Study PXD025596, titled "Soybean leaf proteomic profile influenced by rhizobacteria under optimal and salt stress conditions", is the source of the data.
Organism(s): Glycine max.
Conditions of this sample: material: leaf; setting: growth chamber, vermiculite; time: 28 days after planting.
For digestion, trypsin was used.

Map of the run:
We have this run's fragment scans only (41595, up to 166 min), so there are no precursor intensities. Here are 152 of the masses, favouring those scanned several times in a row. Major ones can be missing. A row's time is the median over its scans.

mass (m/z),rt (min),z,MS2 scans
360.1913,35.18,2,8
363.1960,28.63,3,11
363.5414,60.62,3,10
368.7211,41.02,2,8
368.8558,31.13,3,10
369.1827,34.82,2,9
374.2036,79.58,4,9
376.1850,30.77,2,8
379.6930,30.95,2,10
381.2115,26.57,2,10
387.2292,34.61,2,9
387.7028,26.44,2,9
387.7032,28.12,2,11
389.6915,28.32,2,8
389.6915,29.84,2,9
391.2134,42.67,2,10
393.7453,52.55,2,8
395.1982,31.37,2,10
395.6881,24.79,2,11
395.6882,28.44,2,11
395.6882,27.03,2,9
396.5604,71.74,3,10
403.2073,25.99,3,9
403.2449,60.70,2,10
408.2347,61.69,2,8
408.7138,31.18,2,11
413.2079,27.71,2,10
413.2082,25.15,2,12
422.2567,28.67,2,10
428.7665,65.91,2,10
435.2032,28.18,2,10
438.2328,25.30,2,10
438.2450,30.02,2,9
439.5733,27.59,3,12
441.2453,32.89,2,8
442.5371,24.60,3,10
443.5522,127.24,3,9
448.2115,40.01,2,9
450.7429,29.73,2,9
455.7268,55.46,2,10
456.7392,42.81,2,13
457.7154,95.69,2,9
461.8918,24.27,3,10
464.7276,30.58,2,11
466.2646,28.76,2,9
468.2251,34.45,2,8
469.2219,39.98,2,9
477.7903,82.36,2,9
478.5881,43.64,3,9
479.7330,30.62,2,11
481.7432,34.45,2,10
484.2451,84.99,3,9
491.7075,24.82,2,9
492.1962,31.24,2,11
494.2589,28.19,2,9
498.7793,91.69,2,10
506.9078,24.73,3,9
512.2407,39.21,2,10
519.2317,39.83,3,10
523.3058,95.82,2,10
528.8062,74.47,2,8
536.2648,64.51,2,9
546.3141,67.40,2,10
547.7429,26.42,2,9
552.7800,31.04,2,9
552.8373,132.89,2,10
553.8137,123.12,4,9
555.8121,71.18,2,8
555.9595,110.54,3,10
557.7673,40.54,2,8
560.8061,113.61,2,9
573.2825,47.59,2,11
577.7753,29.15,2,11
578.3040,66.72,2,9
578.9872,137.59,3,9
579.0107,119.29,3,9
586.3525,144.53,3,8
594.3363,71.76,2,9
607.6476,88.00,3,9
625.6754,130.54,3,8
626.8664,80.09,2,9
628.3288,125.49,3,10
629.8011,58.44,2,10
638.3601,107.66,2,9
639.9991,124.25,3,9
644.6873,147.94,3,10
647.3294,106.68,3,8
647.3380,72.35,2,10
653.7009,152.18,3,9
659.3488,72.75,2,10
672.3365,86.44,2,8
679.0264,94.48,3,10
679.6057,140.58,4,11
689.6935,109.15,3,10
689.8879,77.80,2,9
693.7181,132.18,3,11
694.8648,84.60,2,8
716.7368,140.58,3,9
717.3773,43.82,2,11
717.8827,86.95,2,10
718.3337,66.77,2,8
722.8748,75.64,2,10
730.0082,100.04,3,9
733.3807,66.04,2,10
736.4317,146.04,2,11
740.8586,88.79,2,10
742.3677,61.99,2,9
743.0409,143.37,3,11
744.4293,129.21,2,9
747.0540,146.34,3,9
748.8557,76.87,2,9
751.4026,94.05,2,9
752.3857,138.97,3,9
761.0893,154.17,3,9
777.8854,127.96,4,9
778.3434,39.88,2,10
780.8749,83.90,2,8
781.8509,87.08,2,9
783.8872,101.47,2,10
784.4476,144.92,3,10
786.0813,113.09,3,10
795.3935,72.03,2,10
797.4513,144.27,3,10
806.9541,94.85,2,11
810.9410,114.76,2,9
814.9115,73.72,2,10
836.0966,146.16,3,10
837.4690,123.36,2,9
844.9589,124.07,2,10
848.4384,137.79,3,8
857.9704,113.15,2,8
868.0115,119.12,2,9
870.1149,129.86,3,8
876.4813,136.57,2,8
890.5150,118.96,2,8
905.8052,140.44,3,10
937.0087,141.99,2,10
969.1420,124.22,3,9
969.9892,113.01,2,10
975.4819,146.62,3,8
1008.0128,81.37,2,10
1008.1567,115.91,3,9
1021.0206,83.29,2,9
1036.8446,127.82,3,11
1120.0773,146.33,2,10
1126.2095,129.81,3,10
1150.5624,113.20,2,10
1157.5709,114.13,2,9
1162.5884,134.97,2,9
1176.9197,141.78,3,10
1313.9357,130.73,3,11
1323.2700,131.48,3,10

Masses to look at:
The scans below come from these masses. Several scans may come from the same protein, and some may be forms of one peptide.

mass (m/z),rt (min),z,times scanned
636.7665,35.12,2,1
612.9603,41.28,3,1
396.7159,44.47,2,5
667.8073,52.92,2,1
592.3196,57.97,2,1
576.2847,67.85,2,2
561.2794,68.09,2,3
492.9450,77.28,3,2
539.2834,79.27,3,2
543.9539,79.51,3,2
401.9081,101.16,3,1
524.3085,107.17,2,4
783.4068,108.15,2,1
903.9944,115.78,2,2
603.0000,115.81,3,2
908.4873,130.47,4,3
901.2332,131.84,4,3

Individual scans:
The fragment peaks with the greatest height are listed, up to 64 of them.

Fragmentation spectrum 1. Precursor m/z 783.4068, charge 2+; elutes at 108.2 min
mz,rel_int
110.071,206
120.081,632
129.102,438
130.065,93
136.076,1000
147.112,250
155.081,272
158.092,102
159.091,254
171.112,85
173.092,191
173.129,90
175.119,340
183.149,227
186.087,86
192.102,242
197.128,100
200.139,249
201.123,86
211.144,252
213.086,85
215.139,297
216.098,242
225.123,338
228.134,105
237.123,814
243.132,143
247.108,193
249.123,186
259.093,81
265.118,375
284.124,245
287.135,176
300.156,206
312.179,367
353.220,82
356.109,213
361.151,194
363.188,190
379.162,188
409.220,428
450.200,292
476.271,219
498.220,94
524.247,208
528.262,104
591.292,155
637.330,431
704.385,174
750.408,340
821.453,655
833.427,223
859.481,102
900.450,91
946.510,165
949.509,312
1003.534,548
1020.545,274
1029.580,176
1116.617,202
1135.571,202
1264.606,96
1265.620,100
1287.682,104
Putative IDs:
#1 YTNALGLELDLTDK | 99%
From: Glutaredoxin-dependent peroxiredoxin (LOC100499771, C6SWE0)
What each peak is: {"129.10": "y1-H2O", "136.08": "Imm-Y", "147.11": "y1", "237.12": "a2", "247.11": "b2-H2O", "265.12": "b2", "287.14": "TNA internal", "300.16": "GLE internal", "361.15": "b3-H2O", "363.19": "y3", "379.16": "b3", "450.20": "b4", "476.27": "y4", "591.29": "y5", "704.39": "y6", "833.43": "y7", "946.51": "y8", "1003.53": "y9", "1116.62": "y10"}
Apparently also in the isolation window: ATEEDAQAIIDSFR, charge 2, m/z 783.37; its peaks: b2 173.09, y1 175.12, y3 409.22, y4 524.25, y5 637.33, y7 821.45, y8 949.51, y9 1020.55, y10 1135.57

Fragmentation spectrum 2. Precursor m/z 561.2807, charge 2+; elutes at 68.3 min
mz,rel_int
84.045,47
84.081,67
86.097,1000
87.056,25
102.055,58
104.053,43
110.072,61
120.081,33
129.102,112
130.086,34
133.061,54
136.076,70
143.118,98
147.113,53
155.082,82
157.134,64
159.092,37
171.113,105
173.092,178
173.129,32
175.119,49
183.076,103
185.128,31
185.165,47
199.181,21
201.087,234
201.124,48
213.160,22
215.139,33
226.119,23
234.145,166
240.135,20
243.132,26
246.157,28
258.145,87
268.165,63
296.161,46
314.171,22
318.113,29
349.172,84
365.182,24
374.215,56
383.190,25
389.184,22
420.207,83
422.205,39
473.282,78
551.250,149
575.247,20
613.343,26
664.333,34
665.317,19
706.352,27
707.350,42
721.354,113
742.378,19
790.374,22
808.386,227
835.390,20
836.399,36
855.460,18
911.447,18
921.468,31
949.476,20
Putative IDs:
#1 EAISGIMADSK | 99%
From: Ribosomal protein (LOC100499715, I1LMS5)
What each peak is: {"84.05": "Imm-E-H2O", "84.08": "Imm-K-NH3", "86.10": "Imm-L/I", "102.06": "a1", "104.05": "Imm-M", "129.10": "y1-H2O", "130.09": "y1-NH3", "143.12": "GI-CO internal", "147.11": "y1", "157.13": "AI-CO internal", "171.11": "GI internal", "173.09": "a2", "173.13": "IS-CO internal", "183.08": "b2-H2O", "185.13": "AI internal", "201.09": "b2", "201.12": "IS internal", "234.15": "y2", "240.14": "ISG-H2O internal", "258.15": "ISG internal", "296.16": "b3-H2O", "314.17": "b3", "318.11": "MAD internal", "349.17": "y3", "383.19": "b4-H2O", "389.18": "SGIM internal", "420.21": "y4", "551.25": "y5", "664.33": "y6", "721.35": "y7", "790.37": "y8-H2O", "808.39": "y8", "921.47": "y9"}

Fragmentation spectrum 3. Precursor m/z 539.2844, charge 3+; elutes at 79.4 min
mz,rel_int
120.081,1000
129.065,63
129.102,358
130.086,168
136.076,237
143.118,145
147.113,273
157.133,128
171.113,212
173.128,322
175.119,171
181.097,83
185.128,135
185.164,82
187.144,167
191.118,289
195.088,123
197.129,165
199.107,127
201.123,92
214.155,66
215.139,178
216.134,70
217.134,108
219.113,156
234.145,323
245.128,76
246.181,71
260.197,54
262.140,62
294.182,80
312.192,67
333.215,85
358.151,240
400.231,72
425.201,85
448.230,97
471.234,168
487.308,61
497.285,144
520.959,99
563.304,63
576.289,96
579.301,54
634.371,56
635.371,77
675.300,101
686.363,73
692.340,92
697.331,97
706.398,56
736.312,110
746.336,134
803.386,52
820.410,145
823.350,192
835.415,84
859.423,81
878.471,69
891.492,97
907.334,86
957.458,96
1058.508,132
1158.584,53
Putative IDs:
#1 FPTLVTHQESLESK | 99%
From: a variant or close relative of Ribosomal protein (LOC100499715, I1LMS5)
What each peak is: {"120.08": "Imm-F", "129.10": "y1-H2O", "130.09": "y1-NH3", "147.11": "y1", "216.13": "y2-H2O", "217.13": "a2", "234.15": "y2", "245.13": "b2", "294.18": "PTL-H2O internal", "312.19": "PTL internal", "563.30": "y5", "579.30": "y10²⁺", "686.36": "y12²⁺", "692.34": "y6", "803.39": "y7-NH3", "820.41": "y7", "957.46": "y8", "1058.51": "y9"}

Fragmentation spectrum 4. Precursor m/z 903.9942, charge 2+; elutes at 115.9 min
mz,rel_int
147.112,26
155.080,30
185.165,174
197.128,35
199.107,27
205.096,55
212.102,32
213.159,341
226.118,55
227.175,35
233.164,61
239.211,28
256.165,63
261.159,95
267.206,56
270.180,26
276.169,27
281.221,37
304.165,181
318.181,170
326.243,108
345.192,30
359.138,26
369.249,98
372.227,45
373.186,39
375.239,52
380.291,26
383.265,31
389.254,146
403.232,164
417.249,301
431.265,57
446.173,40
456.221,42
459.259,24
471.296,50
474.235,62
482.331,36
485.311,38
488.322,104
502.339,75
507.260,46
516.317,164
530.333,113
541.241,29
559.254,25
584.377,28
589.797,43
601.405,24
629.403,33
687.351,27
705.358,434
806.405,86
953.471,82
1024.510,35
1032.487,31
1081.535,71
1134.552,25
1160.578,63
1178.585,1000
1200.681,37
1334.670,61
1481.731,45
Putative IDs:
#1 VIIFGVPGAFTPTC[+57.0215]SLK | 99%
From: Glutaredoxin-dependent peroxiredoxin (LOC100499771, C6SWE0)
What each peak is: {"147.11": "y1", "155.08": "PG internal", "185.17": "a2", "197.13": "VP internal", "199.11": "TP internal", "205.10": "FG internal", "213.16": "b2", "226.12": "PGA internal", "227.18": "II internal", "233.16": "IF-CO internal", "261.16": "IF internal", "304.17": "FGV internal", "318.18": "IFG internal", "326.24": "b3", "359.14": "PTC[+57.0215] internal", "373.19": "PGAF internal", "417.25": "IFGV internal", "431.27": "IIFG internal", "446.17": "PTC[+57.0215]S internal", "474.24": "PGAFT internal", "502.34": "a5", "507.26": "y4", "530.33": "b5", "559.25": "PTC[+57.0215]SL internal", "589.80": "y11²⁺", "601.41": "a6", "629.40": "b6", "687.35": "y6-H2O", "705.36": "y6", "806.41": "y7", "953.47": "y8", "1024.51": "y9", "1081.54": "y10", "1160.58": "y11-H2O", "1178.59": "y11", "1334.67": "y13", "1481.73": "y14"}

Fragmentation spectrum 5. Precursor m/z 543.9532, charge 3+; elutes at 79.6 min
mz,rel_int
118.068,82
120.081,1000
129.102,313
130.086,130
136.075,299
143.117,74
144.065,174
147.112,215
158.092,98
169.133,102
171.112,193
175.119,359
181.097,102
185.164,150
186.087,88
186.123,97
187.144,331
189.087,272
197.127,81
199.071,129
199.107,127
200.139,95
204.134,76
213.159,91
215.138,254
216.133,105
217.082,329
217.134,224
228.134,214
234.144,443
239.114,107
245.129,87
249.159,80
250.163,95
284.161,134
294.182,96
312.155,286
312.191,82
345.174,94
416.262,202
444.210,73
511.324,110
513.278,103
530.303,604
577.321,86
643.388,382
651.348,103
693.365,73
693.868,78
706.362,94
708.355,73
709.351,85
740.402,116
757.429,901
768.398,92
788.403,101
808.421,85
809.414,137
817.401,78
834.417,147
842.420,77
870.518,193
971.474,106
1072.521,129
Putative IDs:
#1 FPTLVTHQETLESK | 99%
From: Ribosomal protein (LOC100499715, I1LMS5)
What each peak is: {"120.08": "Imm-F", "129.10": "y1-H2O", "130.09": "y1-NH3", "147.11": "y1", "216.13": "y2-H2O", "217.13": "a2", "234.14": "y2", "245.13": "b2", "294.18": "PTL-H2O internal", "312.19": "PTL internal", "345.17": "y3-H2O", "577.32": "y5", "693.37": "y12²⁺", "693.87": "y12²⁺+i", "706.36": "y6", "817.40": "y7-NH3", "834.42": "y7", "971.47": "y8", "1072.52": "y9"}
Apparently also in the isolation window: DTININGLAR, charge 2, m/z 543.80; its peaks: y1 175.12, b2 217.08, y4 416.26, b4 444.21, y5 530.30, y6 643.39, y7 757.43, y8 870.52

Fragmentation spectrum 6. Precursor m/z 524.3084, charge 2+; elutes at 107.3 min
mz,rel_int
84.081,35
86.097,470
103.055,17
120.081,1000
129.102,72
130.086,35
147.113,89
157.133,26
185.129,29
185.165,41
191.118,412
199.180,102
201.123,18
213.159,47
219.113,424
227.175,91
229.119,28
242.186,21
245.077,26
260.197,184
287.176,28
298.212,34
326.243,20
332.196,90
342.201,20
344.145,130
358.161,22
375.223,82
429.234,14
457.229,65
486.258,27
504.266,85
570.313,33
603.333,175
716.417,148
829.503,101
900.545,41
Putative IDs:
#1 FALLVEDLK | 99%
From: Glutaredoxin-dependent peroxiredoxin (LOC100499771, C6SWE0)
What each peak is: {"84.08": "Imm-K-NH3", "86.10": "Imm-L/I", "120.08": "Imm-F", "129.10": "y1-H2O", "130.09": "y1-NH3", "147.11": "y1", "157.13": "AL-CO internal", "185.13": "AL internal", "185.17": "LV-CO internal", "191.12": "a2", "199.18": "LL-CO internal", "201.12": "VE-CO internal", "213.16": "LV internal", "219.11": "b2", "227.18": "LL internal", "229.12": "VE internal", "242.19": "y2-H2O", "245.08": "ED internal", "260.20": "y2", "298.21": "ALL internal", "326.24": "LLV internal", "332.20": "b3", "342.20": "LVE internal", "344.15": "VED internal", "358.16": "EDL internal", "375.22": "y3", "457.23": "LVED internal", "486.26": "y4-H2O", "504.27": "y4", "603.33": "y5", "716.42": "y6", "829.50": "y7", "900.55": "y8"}

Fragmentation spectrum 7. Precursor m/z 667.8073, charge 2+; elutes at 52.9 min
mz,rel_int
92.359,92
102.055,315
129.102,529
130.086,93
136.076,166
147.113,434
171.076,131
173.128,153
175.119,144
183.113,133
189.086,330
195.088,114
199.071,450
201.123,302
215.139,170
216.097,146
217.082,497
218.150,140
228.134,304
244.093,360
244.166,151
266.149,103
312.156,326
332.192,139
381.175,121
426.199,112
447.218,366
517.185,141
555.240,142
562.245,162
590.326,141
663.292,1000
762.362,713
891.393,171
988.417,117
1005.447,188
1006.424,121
Putative IDs:
#1 ESLNEVTDDNAK | 99%
From: Photosystem II D1 processing protein PSB27-H2, chloroplastic (LOC100797323, K7KZ37)
What each peak is: {"102.06": "a1", "129.10": "y1-H2O", "130.09": "y1-NH3", "147.11": "y1", "189.09": "a2", "199.07": "b2-H2O", "201.12": "y2-NH3", "216.10": "NE-CO internal", "217.08": "b2", "218.15": "y2", "228.13": "LN internal", "244.09": "NE internal", "312.16": "b3-H2O", "332.19": "y3", "426.20": "b4-H2O", "447.22": "y4", "555.24": "b5-H2O", "562.25": "y5", "663.29": "y6", "762.36": "y7", "891.39": "y8", "988.42": "y9-NH3", "1005.45": "y9"}

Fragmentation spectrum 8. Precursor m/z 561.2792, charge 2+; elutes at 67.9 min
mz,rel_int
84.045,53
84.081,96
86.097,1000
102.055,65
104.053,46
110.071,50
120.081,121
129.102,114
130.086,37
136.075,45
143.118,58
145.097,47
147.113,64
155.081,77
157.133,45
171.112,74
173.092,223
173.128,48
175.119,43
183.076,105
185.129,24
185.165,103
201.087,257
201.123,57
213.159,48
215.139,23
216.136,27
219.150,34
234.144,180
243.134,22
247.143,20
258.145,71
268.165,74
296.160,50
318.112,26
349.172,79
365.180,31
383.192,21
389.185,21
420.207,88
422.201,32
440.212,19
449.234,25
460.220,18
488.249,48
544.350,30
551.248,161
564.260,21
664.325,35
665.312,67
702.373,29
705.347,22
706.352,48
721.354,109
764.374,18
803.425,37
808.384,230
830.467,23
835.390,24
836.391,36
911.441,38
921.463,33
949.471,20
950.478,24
Same precursor as scan 2 and at about the same time. The peaks in common include scan 2's y2, y3, y4, y5, y6, y7, y8 and y9.
Putative IDs:
#1 EAISGIMADSK | 99%
From: Ribosomal protein (LOC100499715, I1LMS5)
What each peak is: {"84.05": "Imm-E-H2O", "84.08": "Imm-K-NH3", "86.10": "Imm-L/I", "102.06": "a1", "104.05": "Imm-M", "129.10": "y1-H2O", "130.09": "y1-NH3", "143.12": "GI-CO internal", "147.11": "y1", "157.13": "AI-CO internal", "171.11": "GI internal", "173.09": "a2", "173.13": "IS-CO internal", "183.08": "b2-H2O", "185.13": "AI internal", "201.09": "b2", "201.12": "IS internal", "216.14": "y2-H2O", "234.14": "y2", "258.15": "ISG internal", "296.16": "b3-H2O", "318.11": "MAD internal", "349.17": "y3", "383.19": "b4-H2O", "389.19": "SGIM internal", "420.21": "y4", "440.21": "b5-H2O", "551.25": "y5", "664.33": "y6", "721.35": "y7", "808.38": "y8", "921.46": "y9"}

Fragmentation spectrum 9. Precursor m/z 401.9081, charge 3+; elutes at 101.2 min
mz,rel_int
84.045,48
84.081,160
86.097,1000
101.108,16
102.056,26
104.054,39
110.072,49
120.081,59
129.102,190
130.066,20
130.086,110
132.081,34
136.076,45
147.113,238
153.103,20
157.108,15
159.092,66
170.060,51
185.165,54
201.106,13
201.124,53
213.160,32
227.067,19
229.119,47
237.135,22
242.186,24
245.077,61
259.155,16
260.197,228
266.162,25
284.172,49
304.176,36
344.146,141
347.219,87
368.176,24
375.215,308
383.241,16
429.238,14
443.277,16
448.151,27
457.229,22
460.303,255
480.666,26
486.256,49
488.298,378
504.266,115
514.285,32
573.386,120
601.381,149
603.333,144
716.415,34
Relative to scan 6, the neutral mass is about 156.10 Da heavier. Recurring here: that scan's y1, y2, y4, y5 and y6. Shifted by that mass: scan 6's b2 to 375.22 (b3 here), b3 to 488.30 (b4 here).
Putative IDs:
#1 RFALLVEDLK | 99%
From: Glutaredoxin-dependent peroxiredoxin (LOC100499771, C6SWE0)
What each peak is: {"84.05": "Imm-E-H2O", "84.08": "Imm-K-NH3", "86.10": "Imm-L/I", "101.11": "Imm-K", "102.06": "Imm-E", "120.08": "Imm-F", "129.10": "y1-H2O", "130.09": "y1-NH3", "147.11": "y1", "185.17": "LV-CO internal", "201.12": "VE-CO internal", "213.16": "LV internal", "227.07": "ED-H2O internal", "229.12": "VE internal", "242.19": "y2-H2O", "245.08": "ED internal", "260.20": "y2", "304.18": "b2", "344.15": "VED internal", "347.22": "a3", "375.22": "b3", "457.23": "LVED internal", "460.30": "a4", "486.26": "y4-H2O", "488.30": "b4", "504.27": "y4", "573.39": "a5", "601.38": "b5", "603.33": "y5", "716.42": "y6"}

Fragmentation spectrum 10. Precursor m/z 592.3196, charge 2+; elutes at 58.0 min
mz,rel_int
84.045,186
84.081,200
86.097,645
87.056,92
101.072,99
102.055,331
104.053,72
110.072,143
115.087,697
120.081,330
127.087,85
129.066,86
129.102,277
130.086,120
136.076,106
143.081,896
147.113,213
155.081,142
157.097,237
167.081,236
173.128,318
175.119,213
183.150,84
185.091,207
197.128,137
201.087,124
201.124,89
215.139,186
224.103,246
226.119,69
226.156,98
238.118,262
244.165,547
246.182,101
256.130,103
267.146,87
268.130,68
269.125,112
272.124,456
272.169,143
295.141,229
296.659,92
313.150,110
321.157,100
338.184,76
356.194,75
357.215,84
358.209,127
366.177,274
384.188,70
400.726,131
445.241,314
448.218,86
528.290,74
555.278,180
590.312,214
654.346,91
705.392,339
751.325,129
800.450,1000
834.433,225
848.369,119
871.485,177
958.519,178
Putative IDs:
#1 AGPSAPLSQEVK | 99%
From: Photosystem II D1 processing protein PSB27-H2, chloroplastic (LOC100797323, K7KZ37)
What each peak is: {"84.05": "Imm-E-H2O", "84.08": "Imm-K-NH3", "86.10": "Imm-L/I", "101.07": "a2", "102.06": "Imm-E", "129.07": "b2", "129.10": "y1-H2O", "130.09": "y1-NH3", "147.11": "y1", "226.12": "b3", "238.12": "PSA-H2O internal", "246.18": "y2", "256.13": "PSA internal", "295.14": "b4-H2O", "313.15": "b4", "356.19": "a5", "357.22": "y3-H2O", "366.18": "b5-H2O", "384.19": "b5", "400.73": "y7²⁺", "528.29": "y10²⁺", "555.28": "PLSQE internal", "590.31": "y5", "654.35": "PLSQEV internal", "800.45": "y7", "871.49": "y8", "958.52": "y9"}

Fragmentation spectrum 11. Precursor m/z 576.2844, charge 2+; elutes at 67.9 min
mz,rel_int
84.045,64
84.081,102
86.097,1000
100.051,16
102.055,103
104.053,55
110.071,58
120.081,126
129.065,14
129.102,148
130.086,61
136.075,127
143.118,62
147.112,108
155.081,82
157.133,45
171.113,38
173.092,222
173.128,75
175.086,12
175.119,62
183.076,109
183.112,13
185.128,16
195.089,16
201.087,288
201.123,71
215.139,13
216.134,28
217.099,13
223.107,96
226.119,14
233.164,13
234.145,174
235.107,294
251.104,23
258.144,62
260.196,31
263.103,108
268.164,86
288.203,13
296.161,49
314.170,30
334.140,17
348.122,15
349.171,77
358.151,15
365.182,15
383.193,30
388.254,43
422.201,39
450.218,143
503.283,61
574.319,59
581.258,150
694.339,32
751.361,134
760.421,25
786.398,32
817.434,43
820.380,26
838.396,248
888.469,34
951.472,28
Putative IDs:
#1 EAISGIMTDSK | 99%
From: a variant or close relative of Ribosomal protein (LOC100499715, I1LMS5)
What each peak is: {"84.05": "Imm-E-H2O", "84.08": "Imm-K-NH3", "86.10": "Imm-L/I", "102.06": "a1", "104.05": "Imm-M", "129.10": "y1-H2O", "130.09": "y1-NH3", "143.12": "GI-CO internal", "147.11": "y1", "157.13": "AI-CO internal", "171.11": "GI internal", "173.09": "a2", "173.13": "IS-CO internal", "183.08": "b2-H2O", "183.11": "IS-H2O internal", "185.13": "AI internal", "201.09": "b2", "201.12": "IS internal", "216.13": "y2-H2O", "234.15": "y2", "258.14": "ISG internal", "296.16": "b3-H2O", "314.17": "b3", "348.12": "MTD internal", "349.17": "y3", "383.19": "b4-H2O", "450.22": "y4", "581.26": "y5", "694.34": "y6", "751.36": "y7", "820.38": "y8-H2O", "838.40": "y8", "951.47": "y9"}

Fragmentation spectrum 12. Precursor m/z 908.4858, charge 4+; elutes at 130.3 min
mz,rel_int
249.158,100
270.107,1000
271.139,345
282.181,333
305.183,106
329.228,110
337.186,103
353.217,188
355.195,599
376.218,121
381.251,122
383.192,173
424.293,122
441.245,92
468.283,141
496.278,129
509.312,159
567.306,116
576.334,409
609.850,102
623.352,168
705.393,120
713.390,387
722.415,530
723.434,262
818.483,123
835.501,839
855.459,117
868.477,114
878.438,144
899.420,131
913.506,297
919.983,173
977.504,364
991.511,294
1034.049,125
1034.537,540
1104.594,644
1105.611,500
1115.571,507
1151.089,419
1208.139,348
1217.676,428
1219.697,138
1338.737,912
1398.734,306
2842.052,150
Putative IDs:
#1 APIAVGNVIPDGILAYLDEENKPQTVSIHSLATGK | 99%
From: a variant or close relative of Glutaredoxin-dependent peroxiredoxin (LOC100499771, C6SWE0)
What each peak is: {"270.11": "PDG internal", "271.14": "VGN internal", "282.18": "b3", "305.18": "y3", "353.22": "b4", "376.22": "y4", "381.25": "PIAV internal", "383.19": "IPDG internal", "496.28": "PDGIL internal", "509.31": "b6", "576.33": "y6", "623.35": "b7", "705.39": "b8-NH3", "713.39": "y7", "722.42": "b8", "818.48": "b9-NH3", "835.50": "b9", "855.46": "y16²⁺", "913.51": "y9", "919.98": "y17²⁺", "977.50": "y18²⁺", "1034.05": "y19²⁺", "1104.59": "b12", "1115.57": "y20²⁺", "1151.09": "y21²⁺", "1217.68": "b13", "1338.74": "y13", "1398.73": "y26²⁺"}

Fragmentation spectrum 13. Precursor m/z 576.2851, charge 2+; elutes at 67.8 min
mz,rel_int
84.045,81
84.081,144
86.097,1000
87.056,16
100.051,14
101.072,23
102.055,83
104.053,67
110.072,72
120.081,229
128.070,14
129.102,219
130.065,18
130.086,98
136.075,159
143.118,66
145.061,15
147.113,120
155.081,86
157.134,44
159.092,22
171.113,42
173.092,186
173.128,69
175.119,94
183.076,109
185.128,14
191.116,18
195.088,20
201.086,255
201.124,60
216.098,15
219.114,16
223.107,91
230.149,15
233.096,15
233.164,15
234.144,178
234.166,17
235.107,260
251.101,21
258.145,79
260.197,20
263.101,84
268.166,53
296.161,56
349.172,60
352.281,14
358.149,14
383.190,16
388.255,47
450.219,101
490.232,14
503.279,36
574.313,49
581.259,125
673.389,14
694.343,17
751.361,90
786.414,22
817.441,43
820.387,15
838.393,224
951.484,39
Same precursor as scan 11 and at about the same time. The peaks in common include that scan's y2, y3, y4, y5, y6, y7, y8 and y9.
Putative IDs:
#1 EAISGIMTDSK | 99%
From: a variant or close relative of Ribosomal protein (LOC100499715, I1LMS5)
What each peak is: {"84.05": "Imm-E-H2O", "84.08": "Imm-K-NH3", "86.10": "Imm-L/I", "102.06": "a1", "104.05": "Imm-M", "129.10": "y1-H2O", "130.09": "y1-NH3", "143.12": "GI-CO internal", "145.06": "SG internal", "147.11": "y1", "157.13": "AI-CO internal", "171.11": "GI internal", "173.09": "a2", "173.13": "IS-CO internal", "183.08": "b2-H2O", "185.13": "AI internal", "201.09": "b2", "201.12": "IS internal", "233.10": "MT internal", "234.14": "y2", "258.15": "ISG internal", "296.16": "b3-H2O", "349.17": "y3", "383.19": "b4-H2O", "450.22": "y4", "581.26": "y5", "694.34": "y6", "751.36": "y7", "820.39": "y8-H2O", "838.39": "y8", "951.48": "y9"}

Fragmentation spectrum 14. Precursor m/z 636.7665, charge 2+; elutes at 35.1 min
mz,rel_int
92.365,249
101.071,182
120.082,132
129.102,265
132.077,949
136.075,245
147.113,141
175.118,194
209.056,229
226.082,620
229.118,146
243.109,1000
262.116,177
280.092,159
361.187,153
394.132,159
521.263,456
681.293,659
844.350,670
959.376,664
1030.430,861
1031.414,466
Putative IDs:
#1 NQADYC[+57.0215]TSGTR | 99%
From: chitinase (GLYMA_16G119200, I1MMY2)
What each peak is: {"101.07": "Imm-Q", "136.08": "Imm-Y", "175.12": "y1", "226.08": "b2-NH3", "243.11": "b2", "521.26": "y5", "681.29": "y6", "844.35": "y7", "959.38": "y8", "1030.43": "y9"}

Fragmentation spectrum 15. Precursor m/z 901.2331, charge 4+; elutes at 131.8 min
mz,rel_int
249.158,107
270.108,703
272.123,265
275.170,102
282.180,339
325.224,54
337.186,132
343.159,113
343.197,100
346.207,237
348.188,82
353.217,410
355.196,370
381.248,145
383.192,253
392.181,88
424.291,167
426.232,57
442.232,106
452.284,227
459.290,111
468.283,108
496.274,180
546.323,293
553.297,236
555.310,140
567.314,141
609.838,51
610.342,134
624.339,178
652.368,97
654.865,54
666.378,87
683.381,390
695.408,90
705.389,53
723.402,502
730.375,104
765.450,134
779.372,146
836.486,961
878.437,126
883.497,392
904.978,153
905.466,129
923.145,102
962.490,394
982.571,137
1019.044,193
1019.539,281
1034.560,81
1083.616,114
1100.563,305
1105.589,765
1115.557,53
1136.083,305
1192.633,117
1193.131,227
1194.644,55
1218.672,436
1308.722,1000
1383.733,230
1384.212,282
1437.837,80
Putative IDs:
#1 APIAVGDVIPDGILAYLDEENKPQTVSIHSLAAGK | 99%
From: Glutaredoxin-dependent peroxiredoxin (LOC100499771, C6SWE0)
What each peak is: {"270.11": "PDG internal", "272.12": "VGD internal", "275.17": "y3", "282.18": "b3", "325.22": "a4", "343.16": "AVGD internal", "343.20": "SLAA internal", "346.21": "y4", "353.22": "b4", "381.25": "PIAV internal", "383.19": "IPDG internal", "392.18": "YLD internal", "424.29": "a5", "426.23": "PQTV internal", "452.28": "b5", "459.29": "y5", "496.27": "PDGIL internal", "546.32": "y6", "553.30": "PIAVGD internal", "567.31": "PDGILA internal", "624.34": "b7", "654.87": "y13²⁺", "683.38": "y7", "695.41": "a8", "705.39": "b8-H2O", "723.40": "b8", "836.49": "b9", "883.50": "y9", "904.98": "y17²⁺", "962.49": "y18²⁺", "982.57": "y10", "1019.04": "y19²⁺", "1019.54": "b29³⁺", "1083.62": "y11", "1100.56": "y20²⁺", "1105.59": "b12", "1136.08": "y21²⁺", "1192.63": "y22²⁺", "1193.13": "y22²⁺+i", "1194.64": "y12-NH3", "1218.67": "b13", "1308.72": "y13", "1383.73": "y26²⁺"}

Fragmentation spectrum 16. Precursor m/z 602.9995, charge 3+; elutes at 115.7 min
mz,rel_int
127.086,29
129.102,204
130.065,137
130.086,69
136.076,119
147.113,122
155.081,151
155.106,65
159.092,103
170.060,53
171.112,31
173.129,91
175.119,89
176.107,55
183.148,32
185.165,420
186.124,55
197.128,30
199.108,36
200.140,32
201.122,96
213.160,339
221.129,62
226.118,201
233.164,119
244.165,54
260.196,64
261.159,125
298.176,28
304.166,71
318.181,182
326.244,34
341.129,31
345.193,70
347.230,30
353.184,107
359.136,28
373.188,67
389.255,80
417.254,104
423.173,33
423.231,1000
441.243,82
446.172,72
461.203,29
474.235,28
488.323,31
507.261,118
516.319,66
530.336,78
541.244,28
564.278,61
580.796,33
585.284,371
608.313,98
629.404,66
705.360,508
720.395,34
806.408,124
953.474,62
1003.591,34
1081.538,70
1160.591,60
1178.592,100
Same neutral mass as scan 4, at another charge and at about the same time. Shared peaks include that scan's b6, y1, y4, y6, y7, y8, y10 and y11.
Putative IDs:
#1 VIIFGVPGAFTPTC[+57.0215]SLK | 99%
From: Glutaredoxin-dependent peroxiredoxin (LOC100499771, C6SWE0)
What each peak is: {"129.10": "y1-H2O", "130.09": "y1-NH3", "147.11": "y1", "185.17": "a2", "213.16": "b2", "226.12": "PGA internal", "260.20": "y2", "304.17": "FGV internal", "318.18": "IFG internal", "326.24": "b3", "341.13": "PTC[+57.0215]-H2O internal", "347.23": "y3", "353.18": "y6²⁺", "359.14": "PTC[+57.0215] internal", "373.19": "PGAF internal", "446.17": "PTC[+57.0215]S internal", "474.24": "PGAFT internal", "507.26": "y4", "530.34": "b5", "580.80": "y11-H2O²⁺", "608.31": "y5", "629.40": "b6", "705.36": "y6", "806.41": "y7", "953.47": "y8", "1081.54": "y10", "1160.59": "y11-H2O", "1178.59": "y11"}

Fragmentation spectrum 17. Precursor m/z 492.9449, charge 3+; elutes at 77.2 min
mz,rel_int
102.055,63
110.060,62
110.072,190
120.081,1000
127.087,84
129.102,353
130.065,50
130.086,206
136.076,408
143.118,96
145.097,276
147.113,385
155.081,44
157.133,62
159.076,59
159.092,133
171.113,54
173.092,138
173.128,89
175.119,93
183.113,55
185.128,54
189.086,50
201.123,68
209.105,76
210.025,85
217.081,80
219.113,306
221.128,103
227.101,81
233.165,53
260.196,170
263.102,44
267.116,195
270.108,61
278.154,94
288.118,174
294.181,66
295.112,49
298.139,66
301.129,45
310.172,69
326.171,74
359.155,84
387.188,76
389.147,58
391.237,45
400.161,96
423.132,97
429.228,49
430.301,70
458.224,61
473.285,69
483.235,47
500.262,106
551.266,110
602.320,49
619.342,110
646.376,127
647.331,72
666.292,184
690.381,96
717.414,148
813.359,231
Putative IDs:
#1 KYHAFLASEAVIK | 99%
From: Ribosomal protein (LOC100499715, I1LMS5)
What each peak is: {"102.06": "Imm-E", "110.07": "Imm-H", "120.08": "Imm-F", "129.10": "y1-H2O", "130.09": "y1-NH3", "136.08": "Imm-Y", "147.11": "y1", "260.20": "y2", "270.11": "ASE-H2O internal", "288.12": "ASE internal", "359.16": "ASEA internal", "387.19": "SEAV internal", "429.23": "b3", "430.30": "y4", "483.24": "b4-NH3", "500.26": "b4", "551.27": "b10-NH3²⁺", "646.38": "y6", "647.33": "b5", "717.41": "y7"}

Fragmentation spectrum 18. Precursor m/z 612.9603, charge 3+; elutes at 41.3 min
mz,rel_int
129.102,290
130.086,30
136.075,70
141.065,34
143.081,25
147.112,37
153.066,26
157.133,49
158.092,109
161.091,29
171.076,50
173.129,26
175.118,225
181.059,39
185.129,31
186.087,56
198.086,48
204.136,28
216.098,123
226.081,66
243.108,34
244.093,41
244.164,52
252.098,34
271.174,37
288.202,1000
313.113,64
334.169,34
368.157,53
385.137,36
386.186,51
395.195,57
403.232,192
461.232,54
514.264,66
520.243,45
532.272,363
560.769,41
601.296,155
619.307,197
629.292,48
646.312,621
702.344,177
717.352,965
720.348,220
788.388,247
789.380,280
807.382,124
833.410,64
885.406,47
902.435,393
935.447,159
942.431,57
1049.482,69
Putative IDs:
#1 KGSTSASTSQNAANEDLR | 99%
From: H15 domain-containing protein (GLYMA_09G177500, I1L467)
What each peak is: {"143.08": "AA internal", "158.09": "y1-NH3", "175.12": "y1", "186.09": "NA internal", "198.09": "SQ-H2O internal", "216.10": "SQ internal", "226.08": "NE-H2O internal", "243.11": "QN internal", "244.09": "NE internal", "271.17": "y2-NH3", "288.20": "y2", "386.19": "y7-NH3²⁺", "395.20": "b9-H2O²⁺", "403.23": "y3", "461.23": "b5", "514.26": "b6-H2O", "532.27": "b6", "560.77": "b12²⁺", "601.30": "b7-H2O", "619.31": "b7", "629.29": "y5-NH3", "646.31": "y5", "702.34": "b8-H2O", "717.35": "y6", "720.35": "b8", "788.39": "y7", "789.38": "b9-H2O", "807.38": "b9", "885.41": "y8-NH3", "902.44": "y8", "935.45": "b10", "1049.48": "b11"}

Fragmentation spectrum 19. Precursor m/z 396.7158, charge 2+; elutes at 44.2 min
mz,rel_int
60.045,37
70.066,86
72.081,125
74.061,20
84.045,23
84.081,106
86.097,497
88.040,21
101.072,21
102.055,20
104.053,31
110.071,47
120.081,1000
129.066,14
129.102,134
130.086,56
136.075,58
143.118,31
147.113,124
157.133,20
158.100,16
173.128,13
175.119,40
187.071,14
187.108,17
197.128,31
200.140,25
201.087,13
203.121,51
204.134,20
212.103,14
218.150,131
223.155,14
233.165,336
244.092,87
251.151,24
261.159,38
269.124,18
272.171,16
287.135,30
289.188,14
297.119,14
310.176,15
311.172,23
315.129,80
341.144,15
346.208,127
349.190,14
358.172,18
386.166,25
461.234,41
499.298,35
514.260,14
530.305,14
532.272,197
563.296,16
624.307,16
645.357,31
Putative IDs:
#1 FLADGAAK | 99%
From: Glutaredoxin-dependent peroxiredoxin (LOC100499771, C6SWE0)
What each peak is: {"84.08": "Imm-K-NH3", "86.10": "Imm-L/I", "88.04": "Imm-D", "101.07": "GA-CO internal", "120.08": "Imm-F", "129.07": "GA internal", "129.10": "y1-H2O", "130.09": "y1-NH3", "147.11": "y1", "187.07": "AD internal", "200.14": "y2-H2O", "218.15": "y2", "233.17": "a2", "244.09": "ADG internal", "261.16": "b2", "289.19": "y3", "315.13": "ADGA internal", "346.21": "y4", "461.23": "y5", "514.26": "y6-H2O", "532.27": "y6", "645.36": "y7"}

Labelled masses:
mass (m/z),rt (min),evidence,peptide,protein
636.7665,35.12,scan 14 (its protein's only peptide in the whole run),NQADYC[+57.0215]TSGTR,chitinase (I1MMY2) (rests on one peptide)
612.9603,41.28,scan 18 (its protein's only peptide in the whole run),KGSTSASTSQNAANEDLR,H15 domain-containing protein (I1L467) (rests on one peptide)
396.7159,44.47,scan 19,FLADGAAK,Glutaredoxin-dependent peroxiredoxin (C6SWE0)
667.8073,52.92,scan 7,ESLNEVTDDNAK,"Photosystem II D1 processing protein PSB27-H2, chloroplastic (K7KZ37)"
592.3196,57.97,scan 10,AGPSAPLSQEVK,"Photosystem II D1 processing protein PSB27-H2, chloroplastic (K7KZ37)"
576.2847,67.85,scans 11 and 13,EAISGIMTDSK,a variant or close relative of Ribosomal protein (I1LMS5)
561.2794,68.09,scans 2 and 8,EAISGIMADSK,Ribosomal protein (I1LMS5)
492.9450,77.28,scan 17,KYHAFLASEAVIK,Ribosomal protein (I1LMS5)
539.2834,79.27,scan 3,FPTLVTHQESLESK,a variant or close relative of Ribosomal protein (I1LMS5)
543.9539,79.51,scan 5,FPTLVTHQETLESK,Ribosomal protein (I1LMS5)
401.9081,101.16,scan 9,RFALLVEDLK,Glutaredoxin-dependent peroxiredoxin (C6SWE0)
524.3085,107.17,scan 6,FALLVEDLK,Glutaredoxin-dependent peroxiredoxin (C6SWE0)
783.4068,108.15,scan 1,YTNALGLELDLTDK,Glutaredoxin-dependent peroxiredoxin (C6SWE0)
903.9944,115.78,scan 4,VIIFGVPGAFTPTC[+57.0215]SLK,Glutaredoxin-dependent peroxiredoxin (C6SWE0)
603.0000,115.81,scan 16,VIIFGVPGAFTPTC[+57.0215]SLK,Glutaredoxin-dependent peroxiredoxin (C6SWE0)
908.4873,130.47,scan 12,APIAVGNVIPDGILAYLDEENKPQTVSIHSLATGK,a variant or close relative of Glutaredoxin-dependent peroxiredoxin (C6SWE0)
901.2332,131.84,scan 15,APIAVGDVIPDGILAYLDEENKPQTVSIHSLAAGK,Glutaredoxin-dependent peroxiredoxin (C6SWE0)

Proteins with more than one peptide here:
- Scans 1, 4, 6, 9, 12, 15, 16 and 19: 7 peptides of Glutaredoxin-dependent peroxiredoxin (LOC100499771, C6SWE0) or of its close relatives.
- Scans 2, 3, 5, 8, 11, 13 and 17: 5 peptides of Ribosomal protein (LOC100499715, I1LMS5) or of its close relatives.
- Scans 7 and 10: 2 peptides of Photosystem II D1 processing protein PSB27-H2, chloroplastic (LOC100797323, K7KZ37). These scans cover residues 123-134 and 182-193 of its 207 residues.